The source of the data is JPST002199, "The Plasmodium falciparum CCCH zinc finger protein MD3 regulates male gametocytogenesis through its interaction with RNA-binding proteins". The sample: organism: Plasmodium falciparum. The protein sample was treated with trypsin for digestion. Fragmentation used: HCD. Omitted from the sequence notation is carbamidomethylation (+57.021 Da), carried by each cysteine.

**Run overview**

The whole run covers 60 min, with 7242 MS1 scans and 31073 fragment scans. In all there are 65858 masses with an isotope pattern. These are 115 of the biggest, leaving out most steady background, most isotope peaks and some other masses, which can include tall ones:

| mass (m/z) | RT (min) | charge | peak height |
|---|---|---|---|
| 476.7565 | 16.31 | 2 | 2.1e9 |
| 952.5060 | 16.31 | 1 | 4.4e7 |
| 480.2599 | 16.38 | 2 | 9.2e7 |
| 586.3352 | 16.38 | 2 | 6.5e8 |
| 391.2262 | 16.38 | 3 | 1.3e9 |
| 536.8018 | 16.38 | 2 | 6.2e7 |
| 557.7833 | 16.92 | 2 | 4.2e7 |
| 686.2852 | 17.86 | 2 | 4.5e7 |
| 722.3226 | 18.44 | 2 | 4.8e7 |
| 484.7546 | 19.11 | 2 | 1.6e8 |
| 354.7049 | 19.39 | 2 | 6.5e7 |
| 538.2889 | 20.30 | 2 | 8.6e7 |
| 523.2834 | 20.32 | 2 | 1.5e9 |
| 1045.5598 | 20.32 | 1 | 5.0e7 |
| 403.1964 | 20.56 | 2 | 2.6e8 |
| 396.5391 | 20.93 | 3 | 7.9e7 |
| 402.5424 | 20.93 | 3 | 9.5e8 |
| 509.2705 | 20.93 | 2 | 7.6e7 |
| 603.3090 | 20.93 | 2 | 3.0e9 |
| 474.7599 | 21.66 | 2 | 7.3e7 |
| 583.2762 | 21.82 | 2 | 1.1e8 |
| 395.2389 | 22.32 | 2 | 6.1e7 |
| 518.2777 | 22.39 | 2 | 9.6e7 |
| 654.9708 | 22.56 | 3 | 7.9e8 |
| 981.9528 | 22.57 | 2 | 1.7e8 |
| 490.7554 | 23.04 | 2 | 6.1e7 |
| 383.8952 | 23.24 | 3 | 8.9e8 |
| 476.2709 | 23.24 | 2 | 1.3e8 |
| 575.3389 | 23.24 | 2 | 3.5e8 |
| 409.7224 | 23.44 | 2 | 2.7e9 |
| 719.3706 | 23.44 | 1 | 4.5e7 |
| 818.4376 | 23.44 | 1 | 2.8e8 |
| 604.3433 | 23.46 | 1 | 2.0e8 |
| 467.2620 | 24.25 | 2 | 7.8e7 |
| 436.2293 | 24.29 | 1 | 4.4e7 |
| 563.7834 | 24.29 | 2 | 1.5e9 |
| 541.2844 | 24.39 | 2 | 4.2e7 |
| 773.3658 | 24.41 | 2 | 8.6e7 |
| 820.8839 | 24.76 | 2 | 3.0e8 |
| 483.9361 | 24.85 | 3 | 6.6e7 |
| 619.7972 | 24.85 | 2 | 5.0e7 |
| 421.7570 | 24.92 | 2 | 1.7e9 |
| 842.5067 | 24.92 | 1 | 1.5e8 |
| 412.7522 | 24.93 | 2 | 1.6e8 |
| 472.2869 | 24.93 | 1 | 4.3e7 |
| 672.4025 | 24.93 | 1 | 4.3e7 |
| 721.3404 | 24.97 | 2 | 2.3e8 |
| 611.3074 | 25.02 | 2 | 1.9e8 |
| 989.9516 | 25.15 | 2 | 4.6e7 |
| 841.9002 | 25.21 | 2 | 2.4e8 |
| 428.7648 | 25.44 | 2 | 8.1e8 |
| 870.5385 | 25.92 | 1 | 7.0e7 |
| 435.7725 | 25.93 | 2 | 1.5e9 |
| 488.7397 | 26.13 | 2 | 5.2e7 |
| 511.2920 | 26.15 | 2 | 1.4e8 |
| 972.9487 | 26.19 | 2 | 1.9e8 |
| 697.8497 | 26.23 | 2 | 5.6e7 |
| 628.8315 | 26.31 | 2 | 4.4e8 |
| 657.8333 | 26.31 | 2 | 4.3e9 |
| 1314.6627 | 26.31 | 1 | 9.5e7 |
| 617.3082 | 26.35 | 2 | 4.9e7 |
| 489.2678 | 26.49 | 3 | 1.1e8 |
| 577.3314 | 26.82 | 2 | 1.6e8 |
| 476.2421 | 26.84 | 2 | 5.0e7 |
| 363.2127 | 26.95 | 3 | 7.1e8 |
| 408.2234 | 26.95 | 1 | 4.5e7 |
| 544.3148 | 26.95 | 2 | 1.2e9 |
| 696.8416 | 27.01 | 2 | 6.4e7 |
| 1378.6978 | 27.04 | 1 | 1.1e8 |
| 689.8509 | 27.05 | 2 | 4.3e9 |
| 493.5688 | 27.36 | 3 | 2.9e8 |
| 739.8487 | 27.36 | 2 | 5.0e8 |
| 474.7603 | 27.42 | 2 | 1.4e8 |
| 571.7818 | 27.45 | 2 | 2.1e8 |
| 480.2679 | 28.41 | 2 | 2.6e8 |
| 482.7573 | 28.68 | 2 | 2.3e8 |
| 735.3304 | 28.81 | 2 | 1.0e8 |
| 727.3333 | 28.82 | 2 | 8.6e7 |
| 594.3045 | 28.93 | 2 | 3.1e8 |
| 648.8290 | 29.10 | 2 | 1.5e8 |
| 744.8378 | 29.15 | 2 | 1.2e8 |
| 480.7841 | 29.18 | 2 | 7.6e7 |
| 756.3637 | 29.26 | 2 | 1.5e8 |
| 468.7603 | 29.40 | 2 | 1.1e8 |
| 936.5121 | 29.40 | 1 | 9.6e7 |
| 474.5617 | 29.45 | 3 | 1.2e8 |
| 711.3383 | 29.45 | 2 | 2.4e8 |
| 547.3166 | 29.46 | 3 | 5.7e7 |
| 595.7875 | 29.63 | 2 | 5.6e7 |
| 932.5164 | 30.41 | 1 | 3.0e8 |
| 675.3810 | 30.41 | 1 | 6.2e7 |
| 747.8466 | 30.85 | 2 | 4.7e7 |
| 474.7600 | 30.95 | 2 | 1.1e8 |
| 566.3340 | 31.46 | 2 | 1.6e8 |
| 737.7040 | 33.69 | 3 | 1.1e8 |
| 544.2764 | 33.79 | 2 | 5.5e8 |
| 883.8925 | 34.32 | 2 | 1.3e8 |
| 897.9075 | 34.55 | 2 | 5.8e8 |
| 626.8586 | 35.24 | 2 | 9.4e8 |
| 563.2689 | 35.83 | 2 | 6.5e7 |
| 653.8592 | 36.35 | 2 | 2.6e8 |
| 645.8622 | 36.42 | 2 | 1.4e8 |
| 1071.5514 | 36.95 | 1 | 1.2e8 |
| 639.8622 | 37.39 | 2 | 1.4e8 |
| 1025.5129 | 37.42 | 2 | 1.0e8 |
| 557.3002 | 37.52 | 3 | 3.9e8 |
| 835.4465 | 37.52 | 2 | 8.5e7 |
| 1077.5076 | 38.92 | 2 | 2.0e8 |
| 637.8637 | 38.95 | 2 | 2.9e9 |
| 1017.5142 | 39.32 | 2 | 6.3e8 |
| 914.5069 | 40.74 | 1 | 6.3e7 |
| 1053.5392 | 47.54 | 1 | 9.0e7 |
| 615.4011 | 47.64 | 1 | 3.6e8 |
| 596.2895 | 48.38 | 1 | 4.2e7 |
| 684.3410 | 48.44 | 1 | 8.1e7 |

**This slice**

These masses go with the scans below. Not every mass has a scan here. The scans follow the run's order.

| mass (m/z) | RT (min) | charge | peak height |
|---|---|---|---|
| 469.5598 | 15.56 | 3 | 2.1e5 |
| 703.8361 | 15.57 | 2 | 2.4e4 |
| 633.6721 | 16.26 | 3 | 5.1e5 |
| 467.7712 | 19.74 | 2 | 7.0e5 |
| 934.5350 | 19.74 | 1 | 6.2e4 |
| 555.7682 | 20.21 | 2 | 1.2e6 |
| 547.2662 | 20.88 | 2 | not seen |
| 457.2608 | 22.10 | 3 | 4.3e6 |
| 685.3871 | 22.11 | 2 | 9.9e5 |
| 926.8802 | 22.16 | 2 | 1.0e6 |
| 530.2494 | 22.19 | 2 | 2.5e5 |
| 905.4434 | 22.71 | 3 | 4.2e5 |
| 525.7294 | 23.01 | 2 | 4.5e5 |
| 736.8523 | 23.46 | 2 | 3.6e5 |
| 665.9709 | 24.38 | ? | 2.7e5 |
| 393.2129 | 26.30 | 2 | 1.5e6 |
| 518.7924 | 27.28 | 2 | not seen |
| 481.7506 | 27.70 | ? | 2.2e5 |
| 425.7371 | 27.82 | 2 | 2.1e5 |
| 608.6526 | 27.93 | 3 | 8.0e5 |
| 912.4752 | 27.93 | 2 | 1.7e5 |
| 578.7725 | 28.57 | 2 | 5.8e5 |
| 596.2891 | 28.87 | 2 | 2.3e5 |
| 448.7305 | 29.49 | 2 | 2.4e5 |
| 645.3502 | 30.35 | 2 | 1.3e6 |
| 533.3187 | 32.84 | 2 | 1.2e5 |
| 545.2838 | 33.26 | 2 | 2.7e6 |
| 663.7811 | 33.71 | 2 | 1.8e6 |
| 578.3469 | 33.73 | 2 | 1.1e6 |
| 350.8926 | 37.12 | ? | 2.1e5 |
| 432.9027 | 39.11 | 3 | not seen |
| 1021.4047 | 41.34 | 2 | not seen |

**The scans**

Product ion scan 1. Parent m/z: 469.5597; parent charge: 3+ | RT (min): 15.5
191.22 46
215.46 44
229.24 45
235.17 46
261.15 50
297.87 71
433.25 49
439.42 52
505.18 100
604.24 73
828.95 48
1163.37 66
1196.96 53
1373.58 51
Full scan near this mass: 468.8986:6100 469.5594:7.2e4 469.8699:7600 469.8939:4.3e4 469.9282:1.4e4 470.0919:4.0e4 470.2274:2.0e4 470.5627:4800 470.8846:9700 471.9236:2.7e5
Matched peaks: 261.15 [y(2)] | 505.18 [b(4)] | 604.24 [b(5)]
Candidate: DDHHVISNEVNK (prob. 0.90)

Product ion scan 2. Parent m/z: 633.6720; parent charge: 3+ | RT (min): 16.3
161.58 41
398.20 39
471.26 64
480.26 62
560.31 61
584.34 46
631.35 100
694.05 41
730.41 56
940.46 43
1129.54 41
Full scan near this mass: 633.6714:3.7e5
Matched peaks: 398.20 [b(8)-17^2] | 471.26 [b(5)] | 480.26 [y(9)^2] | 560.31 [y(5)] | 584.34 [b(6)] | 631.35 [y(6)] | 730.41 [y(7)] | 940.46 [b(9)]
Candidate: KGGDIINNQQTVAGNNKK (prob. 0.90)

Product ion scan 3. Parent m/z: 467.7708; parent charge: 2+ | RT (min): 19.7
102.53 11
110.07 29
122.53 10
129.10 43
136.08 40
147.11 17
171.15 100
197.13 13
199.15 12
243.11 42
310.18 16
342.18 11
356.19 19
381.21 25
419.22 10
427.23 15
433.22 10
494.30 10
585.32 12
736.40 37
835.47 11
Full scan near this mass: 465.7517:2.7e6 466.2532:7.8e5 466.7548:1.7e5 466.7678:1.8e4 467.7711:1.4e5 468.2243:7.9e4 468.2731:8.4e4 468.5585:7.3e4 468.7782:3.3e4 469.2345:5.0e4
Matched peaks: 129.10 [y(1)-18] | 136.08 [imm(Y)] | 147.11 [y(1)] | 171.15 [a(2)] | 199.15 [b(2)] | 243.11 [NQ internal] | 310.18 [y(2)] | 342.18 [VNQ internal] | 356.19 [NQI internal] | 381.21 [y(3)] | 427.23 [NQIA internal] | 494.30 [y(4)] | 736.40 [y(6)] | 835.47 [y(7)]
Candidate: VVNQIAYK (prob. 0.99)

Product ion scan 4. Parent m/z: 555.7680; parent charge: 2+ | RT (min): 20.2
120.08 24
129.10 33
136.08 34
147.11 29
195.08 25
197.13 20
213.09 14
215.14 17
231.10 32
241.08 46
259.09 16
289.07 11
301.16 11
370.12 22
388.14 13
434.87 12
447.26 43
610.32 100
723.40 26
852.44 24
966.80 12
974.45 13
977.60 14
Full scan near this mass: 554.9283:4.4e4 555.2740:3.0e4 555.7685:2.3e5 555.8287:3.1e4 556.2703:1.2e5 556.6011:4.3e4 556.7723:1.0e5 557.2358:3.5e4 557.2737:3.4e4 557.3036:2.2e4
Matched peaks: 129.10 [y(1)-18] | 136.08 [imm(Y)] | 147.11 [y(1)] | 231.10 [a(2)] | 241.08 [b(2)-18] | 259.09 [b(2)] | 301.16 [SNV internal] | 370.12 [b(3)-18] | 388.14 [b(3)] | 447.26 [y(4)] | 610.32 [y(5)] | 723.40 [y(6)] | 852.44 [y(7)]
Candidate: EEEIYSNVK (prob. 0.99)

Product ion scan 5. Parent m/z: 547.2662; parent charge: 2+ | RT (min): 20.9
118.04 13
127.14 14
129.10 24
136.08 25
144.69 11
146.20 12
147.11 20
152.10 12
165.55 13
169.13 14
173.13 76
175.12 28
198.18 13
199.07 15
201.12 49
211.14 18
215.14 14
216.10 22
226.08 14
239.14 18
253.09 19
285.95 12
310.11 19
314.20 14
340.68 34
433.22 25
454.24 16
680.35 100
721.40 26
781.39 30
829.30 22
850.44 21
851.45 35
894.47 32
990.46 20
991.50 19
Matched peaks: nothing assigned
Candidate: none found

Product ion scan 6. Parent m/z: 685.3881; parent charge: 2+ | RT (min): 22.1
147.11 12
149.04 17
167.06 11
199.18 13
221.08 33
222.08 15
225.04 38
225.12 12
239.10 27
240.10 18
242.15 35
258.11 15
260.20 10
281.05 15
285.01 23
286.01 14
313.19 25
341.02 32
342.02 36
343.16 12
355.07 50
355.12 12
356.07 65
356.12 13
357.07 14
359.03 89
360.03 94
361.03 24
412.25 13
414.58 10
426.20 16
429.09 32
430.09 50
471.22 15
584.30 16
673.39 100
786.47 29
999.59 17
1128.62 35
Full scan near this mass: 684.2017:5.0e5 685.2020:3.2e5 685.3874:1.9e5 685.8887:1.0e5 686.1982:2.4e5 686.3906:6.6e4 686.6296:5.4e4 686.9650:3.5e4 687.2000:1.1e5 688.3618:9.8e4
Matched peaks: 147.11 [y(1)] | 225.12 [b(2)-17] | 242.15 [b(2)] | 313.19 [PSK internal] | 343.16 [ENV internal] | 412.25 [PSKV internal] | 471.22 [QENV internal] | 584.30 [b(5)] | 673.39 [y(6)] | 786.47 [y(7)] | 999.59 [y(9)] | 1128.62 [y(10)]
Candidate: IQENVIPSKVDK (prob. 0.90)

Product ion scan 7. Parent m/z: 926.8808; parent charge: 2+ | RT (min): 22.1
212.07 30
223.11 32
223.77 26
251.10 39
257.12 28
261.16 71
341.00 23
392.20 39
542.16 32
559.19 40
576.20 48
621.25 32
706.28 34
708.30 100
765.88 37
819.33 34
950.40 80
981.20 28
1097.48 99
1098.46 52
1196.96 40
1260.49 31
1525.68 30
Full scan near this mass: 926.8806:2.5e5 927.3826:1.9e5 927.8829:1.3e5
Matched peaks: 223.11 [a(2)] | 251.10 [b(2)] | 261.16 [y(2)] | 392.20 [y(3)] | 576.20 [b(5)-17] | 621.25 [y(5)] | 708.30 [y(6)] | 819.33 [y(7)-17] | 950.40 [y(8)] | 1097.48 [y(9)] | 1098.46 [y(9) isotope]
Candidate: YSNNNYFNQSNDMNK (prob. 0.99)

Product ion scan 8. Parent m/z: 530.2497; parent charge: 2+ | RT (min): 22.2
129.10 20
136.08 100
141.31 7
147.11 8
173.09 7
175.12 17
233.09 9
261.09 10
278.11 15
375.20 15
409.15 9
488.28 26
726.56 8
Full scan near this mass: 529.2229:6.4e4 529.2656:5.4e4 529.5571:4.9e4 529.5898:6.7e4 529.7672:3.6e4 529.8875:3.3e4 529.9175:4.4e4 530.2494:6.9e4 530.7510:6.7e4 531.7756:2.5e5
Matched peaks: 129.10 [y(1)-18] | 136.08 [imm(Y)] | 147.11 [y(1)] | 261.09 [b(2)-17] | 278.11 [b(2)] | 375.20 [y(3)] | 409.15 [b(3)] | 488.28 [y(4)]
Candidate: YNMYINNK (prob. 0.99)

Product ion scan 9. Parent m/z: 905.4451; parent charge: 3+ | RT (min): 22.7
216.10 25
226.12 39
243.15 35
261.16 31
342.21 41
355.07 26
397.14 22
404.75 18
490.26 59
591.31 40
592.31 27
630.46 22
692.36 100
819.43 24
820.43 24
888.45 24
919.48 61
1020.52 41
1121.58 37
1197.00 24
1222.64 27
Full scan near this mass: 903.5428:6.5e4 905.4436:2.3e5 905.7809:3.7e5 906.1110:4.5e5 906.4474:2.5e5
Matched peaks: 216.10 [NT internal] | 226.12 [b(2)-17] | 243.15 [b(2)] | 261.16 [y(2)] | 342.21 [b(3)] | 490.26 [y(4)] | 591.31 [y(5)] | 592.31 [b(5)] | 692.36 [y(6)] | 819.43 [b(7)] | 820.43 [b(7) isotope] | 919.48 [y(8)] | 1020.52 [y(9)] | 1121.58 [y(10)] | 1222.64 [y(11)]
Candidate: NKVSYNLNTTNENTTTNITTTQNK (prob. 0.99)

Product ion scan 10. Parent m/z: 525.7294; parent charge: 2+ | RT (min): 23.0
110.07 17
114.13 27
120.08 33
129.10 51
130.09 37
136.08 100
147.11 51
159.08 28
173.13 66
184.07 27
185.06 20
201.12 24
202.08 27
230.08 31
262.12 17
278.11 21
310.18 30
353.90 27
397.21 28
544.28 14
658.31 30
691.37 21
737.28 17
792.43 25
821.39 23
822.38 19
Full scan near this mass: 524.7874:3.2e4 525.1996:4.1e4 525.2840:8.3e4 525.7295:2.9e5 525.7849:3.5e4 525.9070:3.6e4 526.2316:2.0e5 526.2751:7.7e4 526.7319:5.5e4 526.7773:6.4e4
Matched peaks: 120.08 [imm(F)] | 129.10 [y(1)-18] | 130.09 [y(1)-17] | 136.08 [imm(Y)] | 147.11 [y(1)] | 202.08 [a(2)] | 230.08 [b(2)] | 262.12 [NF internal] | 278.11 [YN internal] | 310.18 [y(2)] | 397.21 [y(3)] | 544.28 [y(4)] | 658.31 [y(5)] | 821.39 [y(6)] | 822.38 [y(6) isotope]
Candidate: NDYNFSYK (prob. 0.99)

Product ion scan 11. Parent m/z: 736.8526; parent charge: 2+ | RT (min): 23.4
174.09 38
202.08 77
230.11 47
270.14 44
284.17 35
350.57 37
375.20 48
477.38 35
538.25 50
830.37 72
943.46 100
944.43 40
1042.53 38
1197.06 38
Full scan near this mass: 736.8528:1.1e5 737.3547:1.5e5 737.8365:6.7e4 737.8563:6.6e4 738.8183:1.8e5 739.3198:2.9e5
Matched peaks: 174.09 [a(2)] | 202.08 [b(2)] | 230.11 [TQ internal] | 375.20 [y(3)] | 538.25 [y(4)] | 830.37 [y(6)] | 943.46 [y(7)] | 1042.53 [y(8)]
Candidate: NSTQVIEYYNNK (prob. 0.99)

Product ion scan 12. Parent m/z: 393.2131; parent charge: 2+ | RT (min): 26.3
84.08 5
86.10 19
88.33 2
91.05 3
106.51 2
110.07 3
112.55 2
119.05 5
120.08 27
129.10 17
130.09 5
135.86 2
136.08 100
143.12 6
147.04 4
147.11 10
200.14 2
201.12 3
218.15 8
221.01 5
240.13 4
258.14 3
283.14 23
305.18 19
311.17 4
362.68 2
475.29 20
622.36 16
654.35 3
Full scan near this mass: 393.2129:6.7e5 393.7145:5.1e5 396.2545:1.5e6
Matched peaks: 84.08 [imm(K-17)] | 86.10 [imm(L/I)] | 120.08 [imm(F)] | 129.10 [y(1)-18] | 130.09 [y(1)-17] | 136.08 [imm(Y)] | 147.11 [y(1)] | 200.14 [y(2)-18] | 201.12 [y(2)-17] | 218.15 [y(2)] | 240.13 [GIS-18 internal] | 258.14 [GIS internal] | 283.14 [a(2)] | 305.18 [y(3)] | 475.29 [y(5)] | 622.36 [y(6)]
Candidate: YFGISAK (prob. 0.95)

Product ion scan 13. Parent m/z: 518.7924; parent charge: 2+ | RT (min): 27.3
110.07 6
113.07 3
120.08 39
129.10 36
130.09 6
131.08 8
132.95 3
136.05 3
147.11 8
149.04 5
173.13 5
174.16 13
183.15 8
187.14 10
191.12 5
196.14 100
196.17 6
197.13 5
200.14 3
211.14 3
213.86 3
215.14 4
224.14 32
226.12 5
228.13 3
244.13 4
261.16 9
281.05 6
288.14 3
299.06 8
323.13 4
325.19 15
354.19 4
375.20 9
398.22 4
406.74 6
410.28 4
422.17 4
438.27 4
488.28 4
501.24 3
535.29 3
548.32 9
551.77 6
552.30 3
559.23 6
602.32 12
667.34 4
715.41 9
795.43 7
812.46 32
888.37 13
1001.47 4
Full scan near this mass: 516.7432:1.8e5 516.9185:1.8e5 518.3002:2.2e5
Matched peaks: 129.10 [y(1)-18] | 130.09 [y(1)-17] | 147.11 [y(1)] | 197.13 [a(2)] | 244.13 [y(2)-17] | 261.16 [y(2)] | 325.19 [PLN internal] | 375.20 [y(3)] | 398.22 [y(7)-17^2] | 406.74 [y(7)^2] | 438.27 [LPLN internal] | 488.28 [y(4)] | 602.32 [y(5)] | 715.41 [y(6)] | 795.43 [y(7)-17] | 812.46 [y(7)]
Candidate: [-17.0265]-QLPLNINNK (prob. 0.99)

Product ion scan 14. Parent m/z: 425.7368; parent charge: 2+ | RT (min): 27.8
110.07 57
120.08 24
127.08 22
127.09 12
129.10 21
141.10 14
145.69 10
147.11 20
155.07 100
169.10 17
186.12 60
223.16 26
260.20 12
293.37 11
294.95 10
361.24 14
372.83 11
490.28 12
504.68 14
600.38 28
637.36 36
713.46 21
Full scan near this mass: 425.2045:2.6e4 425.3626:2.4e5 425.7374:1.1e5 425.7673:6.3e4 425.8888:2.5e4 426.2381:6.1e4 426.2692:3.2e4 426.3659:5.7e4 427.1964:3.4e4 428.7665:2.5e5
Matched peaks: 120.08 [imm(F)] | 129.10 [y(1)-18] | 147.11 [y(1)] | 186.12 [a(2)] | 260.20 [y(2)] | 361.24 [y(3)] | 490.28 [y(4)] | 637.36 [y(5)]
Candidate: NVFETLK (prob. 0.95)

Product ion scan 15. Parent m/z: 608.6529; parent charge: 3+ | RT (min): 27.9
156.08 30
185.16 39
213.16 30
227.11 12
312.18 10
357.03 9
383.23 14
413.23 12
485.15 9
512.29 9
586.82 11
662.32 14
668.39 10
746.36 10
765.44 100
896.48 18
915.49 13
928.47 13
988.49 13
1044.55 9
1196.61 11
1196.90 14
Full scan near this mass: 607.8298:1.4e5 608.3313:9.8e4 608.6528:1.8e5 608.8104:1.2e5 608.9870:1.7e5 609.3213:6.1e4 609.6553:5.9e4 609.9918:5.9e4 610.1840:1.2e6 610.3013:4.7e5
Matched peaks: 185.16 [a(2)] | 213.16 [b(2)] | 312.18 [y(2)] | 383.23 [y(7)^2] | 413.23 [y(3)] | 512.29 [y(4)] | 668.39 [y(6)] | 765.44 [y(7)] | 896.48 [y(8)] | 928.47 [b(9)] | 1196.61 [y(11)]
Candidate: VIINSTDNAMPGVVTHR (prob. 0.99)

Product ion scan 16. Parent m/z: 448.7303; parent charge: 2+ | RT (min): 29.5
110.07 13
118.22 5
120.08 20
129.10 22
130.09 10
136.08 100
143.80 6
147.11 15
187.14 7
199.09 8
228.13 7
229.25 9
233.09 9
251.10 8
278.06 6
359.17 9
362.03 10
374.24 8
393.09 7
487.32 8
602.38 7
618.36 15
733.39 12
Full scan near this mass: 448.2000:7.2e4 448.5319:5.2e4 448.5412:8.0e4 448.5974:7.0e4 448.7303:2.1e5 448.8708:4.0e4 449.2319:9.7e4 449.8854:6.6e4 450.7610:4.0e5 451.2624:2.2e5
Matched peaks: 129.10 [y(1)-18] | 130.09 [y(1)-17] | 136.08 [imm(Y)] | 147.11 [y(1)] | 228.13 [LN internal] | 251.10 [a(2)] | 359.17 [MLN internal] | 374.24 [y(3)] | 487.32 [y(4)] | 618.36 [y(5)] | 733.39 [y(6)]
Candidate: YDMLNIK (prob. 0.99)

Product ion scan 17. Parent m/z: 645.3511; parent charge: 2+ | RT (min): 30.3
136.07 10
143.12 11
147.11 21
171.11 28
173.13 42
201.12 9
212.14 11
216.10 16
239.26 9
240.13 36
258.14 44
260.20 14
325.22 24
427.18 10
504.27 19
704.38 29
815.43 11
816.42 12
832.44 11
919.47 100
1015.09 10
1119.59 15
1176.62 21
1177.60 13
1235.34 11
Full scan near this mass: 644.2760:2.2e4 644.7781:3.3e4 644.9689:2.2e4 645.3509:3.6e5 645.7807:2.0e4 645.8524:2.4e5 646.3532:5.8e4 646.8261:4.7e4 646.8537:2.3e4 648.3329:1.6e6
Matched peaks: 143.12 [a(2)] | 147.11 [y(1)] | 171.11 [b(2)] | 173.13 [SI-28 internal] | 201.12 [SI internal] | 216.10 [SQ internal] | 240.13 [b(3)-18] | 258.14 [b(3)] | 260.20 [y(2)] | 504.27 [y(4)] | 704.38 [y(6)] | 832.44 [y(7)] | 919.47 [y(8)] | 1119.59 [y(10)] | 1176.62 [y(11)]
Candidate: LGSISQSIDEIK (prob. 0.99)

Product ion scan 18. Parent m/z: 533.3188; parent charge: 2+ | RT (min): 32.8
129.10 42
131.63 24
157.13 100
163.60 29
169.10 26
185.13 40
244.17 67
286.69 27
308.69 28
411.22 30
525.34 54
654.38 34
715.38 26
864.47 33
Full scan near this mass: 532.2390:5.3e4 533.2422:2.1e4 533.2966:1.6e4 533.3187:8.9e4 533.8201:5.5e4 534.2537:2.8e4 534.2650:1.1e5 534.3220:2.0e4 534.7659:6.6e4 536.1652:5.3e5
Matched peaks: 129.10 [y(1)-18] | 157.13 [a(2)] | 169.10 [PA internal] | 185.13 [b(2)] | 244.17 [y(2)] | 411.22 [LEPA internal] | 525.34 [y(5)] | 654.38 [y(6)] | 864.47 [y(8)-17]
Candidate: ALNLEPALPK (prob. 0.90)

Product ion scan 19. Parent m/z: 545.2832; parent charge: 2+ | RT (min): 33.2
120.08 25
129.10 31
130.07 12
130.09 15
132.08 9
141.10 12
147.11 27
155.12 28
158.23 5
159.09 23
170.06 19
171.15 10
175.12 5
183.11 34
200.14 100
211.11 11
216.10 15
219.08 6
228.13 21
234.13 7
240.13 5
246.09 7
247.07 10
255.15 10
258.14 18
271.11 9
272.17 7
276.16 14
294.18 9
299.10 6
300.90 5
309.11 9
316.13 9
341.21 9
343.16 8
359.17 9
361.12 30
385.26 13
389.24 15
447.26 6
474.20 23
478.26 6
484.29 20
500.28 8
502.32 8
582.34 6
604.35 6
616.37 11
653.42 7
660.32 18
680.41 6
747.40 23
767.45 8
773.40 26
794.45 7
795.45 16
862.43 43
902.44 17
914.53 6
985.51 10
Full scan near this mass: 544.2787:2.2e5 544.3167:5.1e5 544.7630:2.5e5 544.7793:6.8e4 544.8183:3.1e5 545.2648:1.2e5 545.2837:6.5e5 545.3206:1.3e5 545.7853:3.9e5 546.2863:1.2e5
Matched peaks: 129.10 [y(1)-18] | 130.09 [y(1)-17] | 147.11 [y(1)] | 200.14 [a(2)] | 211.11 [b(2)-17] | 228.13 [b(2)] | 258.14 [y(2)-18] | 276.16 [y(2)] | 341.21 [NLL internal] | 343.16 [b(3)] | 359.17 [MNL internal] | 361.12 [DMN internal] | 389.24 [y(3)] | 474.20 [b(4)] | 502.32 [y(4)] | 616.37 [y(5)] | 747.40 [y(6)] | 862.43 [y(7)]
Candidate: NLDMNLLEK (prob. 0.99)
Another precursor seems to contribute: WELCDIPR [z=2] - 175.12 [y(1)] | 272.17 [y(2)] | 316.13 [b(2)] | 385.26 [y(3)] | 500.28 [y(4)] | 660.32 [y(5)] | 773.40 [y(6)] | 902.44 [y(7)]

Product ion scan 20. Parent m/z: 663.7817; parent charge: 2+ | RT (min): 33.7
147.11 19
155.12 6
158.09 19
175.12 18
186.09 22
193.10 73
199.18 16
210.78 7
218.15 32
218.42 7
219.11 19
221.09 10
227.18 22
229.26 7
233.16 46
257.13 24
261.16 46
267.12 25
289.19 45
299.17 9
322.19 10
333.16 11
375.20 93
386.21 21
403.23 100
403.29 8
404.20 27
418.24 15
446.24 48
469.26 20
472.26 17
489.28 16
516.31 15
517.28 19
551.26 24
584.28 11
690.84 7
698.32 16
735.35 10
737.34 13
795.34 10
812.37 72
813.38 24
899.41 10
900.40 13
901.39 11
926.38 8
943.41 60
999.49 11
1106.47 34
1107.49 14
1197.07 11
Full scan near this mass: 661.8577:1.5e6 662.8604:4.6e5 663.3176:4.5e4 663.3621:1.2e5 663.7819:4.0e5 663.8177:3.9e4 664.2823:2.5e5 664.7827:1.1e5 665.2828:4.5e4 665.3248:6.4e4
Matched peaks: 158.09 [y(1)-17] | 175.12 [y(1)] | 193.10 [a(2)] | 221.09 [b(2)] | 322.19 [y(2)] | 469.26 [y(3)] | 584.28 [y(4)] | 698.32 [y(5)] | 795.34 [y(6)-17] | 812.37 [y(6)] | 813.38 [y(6) isotope] | 926.38 [y(7)-17] | 943.41 [y(7)] | 1106.47 [y(8)] | 1107.49 [y(8) isotope]
Candidate: GYYMNNDFFR (prob. 0.99)

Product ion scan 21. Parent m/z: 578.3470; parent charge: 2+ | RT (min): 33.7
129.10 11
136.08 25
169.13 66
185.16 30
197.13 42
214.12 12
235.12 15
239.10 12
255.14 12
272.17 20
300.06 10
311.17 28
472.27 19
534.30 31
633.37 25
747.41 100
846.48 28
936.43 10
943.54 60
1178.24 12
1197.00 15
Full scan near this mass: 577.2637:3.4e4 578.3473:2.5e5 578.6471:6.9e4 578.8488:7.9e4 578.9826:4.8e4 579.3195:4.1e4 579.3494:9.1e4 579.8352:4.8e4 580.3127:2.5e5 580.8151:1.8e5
Matched peaks: 136.08 [imm(Y)] | 169.13 [VP-28 internal] | 185.16 [a(2)] | 197.13 [VP internal] | 214.12 [VN internal] | 255.14 [y(2)-17] | 272.17 [y(2)] | 311.17 [PVN internal] | 472.27 [y(8)^2] | 534.30 [y(4)] | 633.37 [y(5)] | 747.41 [y(6)] | 846.48 [y(7)] | 943.54 [y(8)]
Candidate: LVPVNVYVPR (prob. 0.99)

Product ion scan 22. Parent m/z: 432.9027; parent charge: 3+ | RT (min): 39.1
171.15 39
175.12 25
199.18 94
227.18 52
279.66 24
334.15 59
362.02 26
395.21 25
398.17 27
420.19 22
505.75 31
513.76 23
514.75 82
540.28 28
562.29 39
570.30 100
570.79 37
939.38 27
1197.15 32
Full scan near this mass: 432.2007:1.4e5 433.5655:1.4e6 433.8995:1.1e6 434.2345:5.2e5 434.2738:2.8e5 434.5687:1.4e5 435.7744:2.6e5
Matched peaks: nothing assigned
Candidate: none found

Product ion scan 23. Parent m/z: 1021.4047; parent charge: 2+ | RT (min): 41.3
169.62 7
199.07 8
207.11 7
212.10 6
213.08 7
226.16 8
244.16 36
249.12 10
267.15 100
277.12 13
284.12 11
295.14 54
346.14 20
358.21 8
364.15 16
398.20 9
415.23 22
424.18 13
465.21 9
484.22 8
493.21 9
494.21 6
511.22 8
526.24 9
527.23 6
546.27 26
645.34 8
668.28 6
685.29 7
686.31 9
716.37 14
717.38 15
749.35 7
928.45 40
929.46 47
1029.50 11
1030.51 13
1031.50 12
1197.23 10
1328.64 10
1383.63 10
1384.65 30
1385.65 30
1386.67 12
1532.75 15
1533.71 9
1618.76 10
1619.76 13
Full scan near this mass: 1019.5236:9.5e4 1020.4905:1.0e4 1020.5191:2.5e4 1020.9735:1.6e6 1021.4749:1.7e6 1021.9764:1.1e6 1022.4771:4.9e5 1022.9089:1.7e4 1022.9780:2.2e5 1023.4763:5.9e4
Matched peaks: nothing assigned
Candidate: no peptide assigned

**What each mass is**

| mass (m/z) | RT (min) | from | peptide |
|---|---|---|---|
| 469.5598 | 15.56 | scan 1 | DDHHVISNEVNK |
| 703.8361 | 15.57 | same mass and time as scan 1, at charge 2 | DDHHVISNEVNK |
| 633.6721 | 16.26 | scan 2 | KGGDIINNQQTVAGNNKK |
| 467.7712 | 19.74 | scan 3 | VVNQIAYK |
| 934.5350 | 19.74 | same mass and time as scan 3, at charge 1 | VVNQIAYK |
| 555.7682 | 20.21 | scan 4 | EEEIYSNVK |
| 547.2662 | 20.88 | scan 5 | unknown |
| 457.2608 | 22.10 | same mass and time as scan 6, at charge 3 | IQENVIPSKVDK |
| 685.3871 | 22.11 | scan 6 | IQENVIPSKVDK |
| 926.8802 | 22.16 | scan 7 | YSNNNYFNQSNDMNK |
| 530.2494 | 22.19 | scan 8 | YNMYINNK |
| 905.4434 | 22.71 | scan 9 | NKVSYNLNTTNENTTTNITTTQNK |
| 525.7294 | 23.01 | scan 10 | NDYNFSYK |
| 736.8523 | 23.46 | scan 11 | NSTQVIEYYNNK |
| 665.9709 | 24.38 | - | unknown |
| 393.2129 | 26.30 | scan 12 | YFGISAK |
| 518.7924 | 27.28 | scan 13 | [-17.0265]-QLPLNINNK |
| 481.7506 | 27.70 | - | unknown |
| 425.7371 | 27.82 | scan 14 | NVFETLK |
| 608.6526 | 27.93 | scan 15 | VIINSTDNAMPGVVTHR |
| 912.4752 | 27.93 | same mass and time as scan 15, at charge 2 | VIINSTDNAMPGVVTHR |
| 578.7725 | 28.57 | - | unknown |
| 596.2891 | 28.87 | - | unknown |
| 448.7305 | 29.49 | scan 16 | YDMLNIK |
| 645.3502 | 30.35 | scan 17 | LGSISQSIDEIK |
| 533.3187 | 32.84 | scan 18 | ALNLEPALPK |
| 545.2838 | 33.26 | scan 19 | NLDMNLLEK |
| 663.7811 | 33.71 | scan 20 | GYYMNNDFFR |
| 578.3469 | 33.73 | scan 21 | LVPVNVYVPR |
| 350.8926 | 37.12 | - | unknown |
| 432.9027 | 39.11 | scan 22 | unknown |
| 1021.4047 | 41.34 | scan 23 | unknown |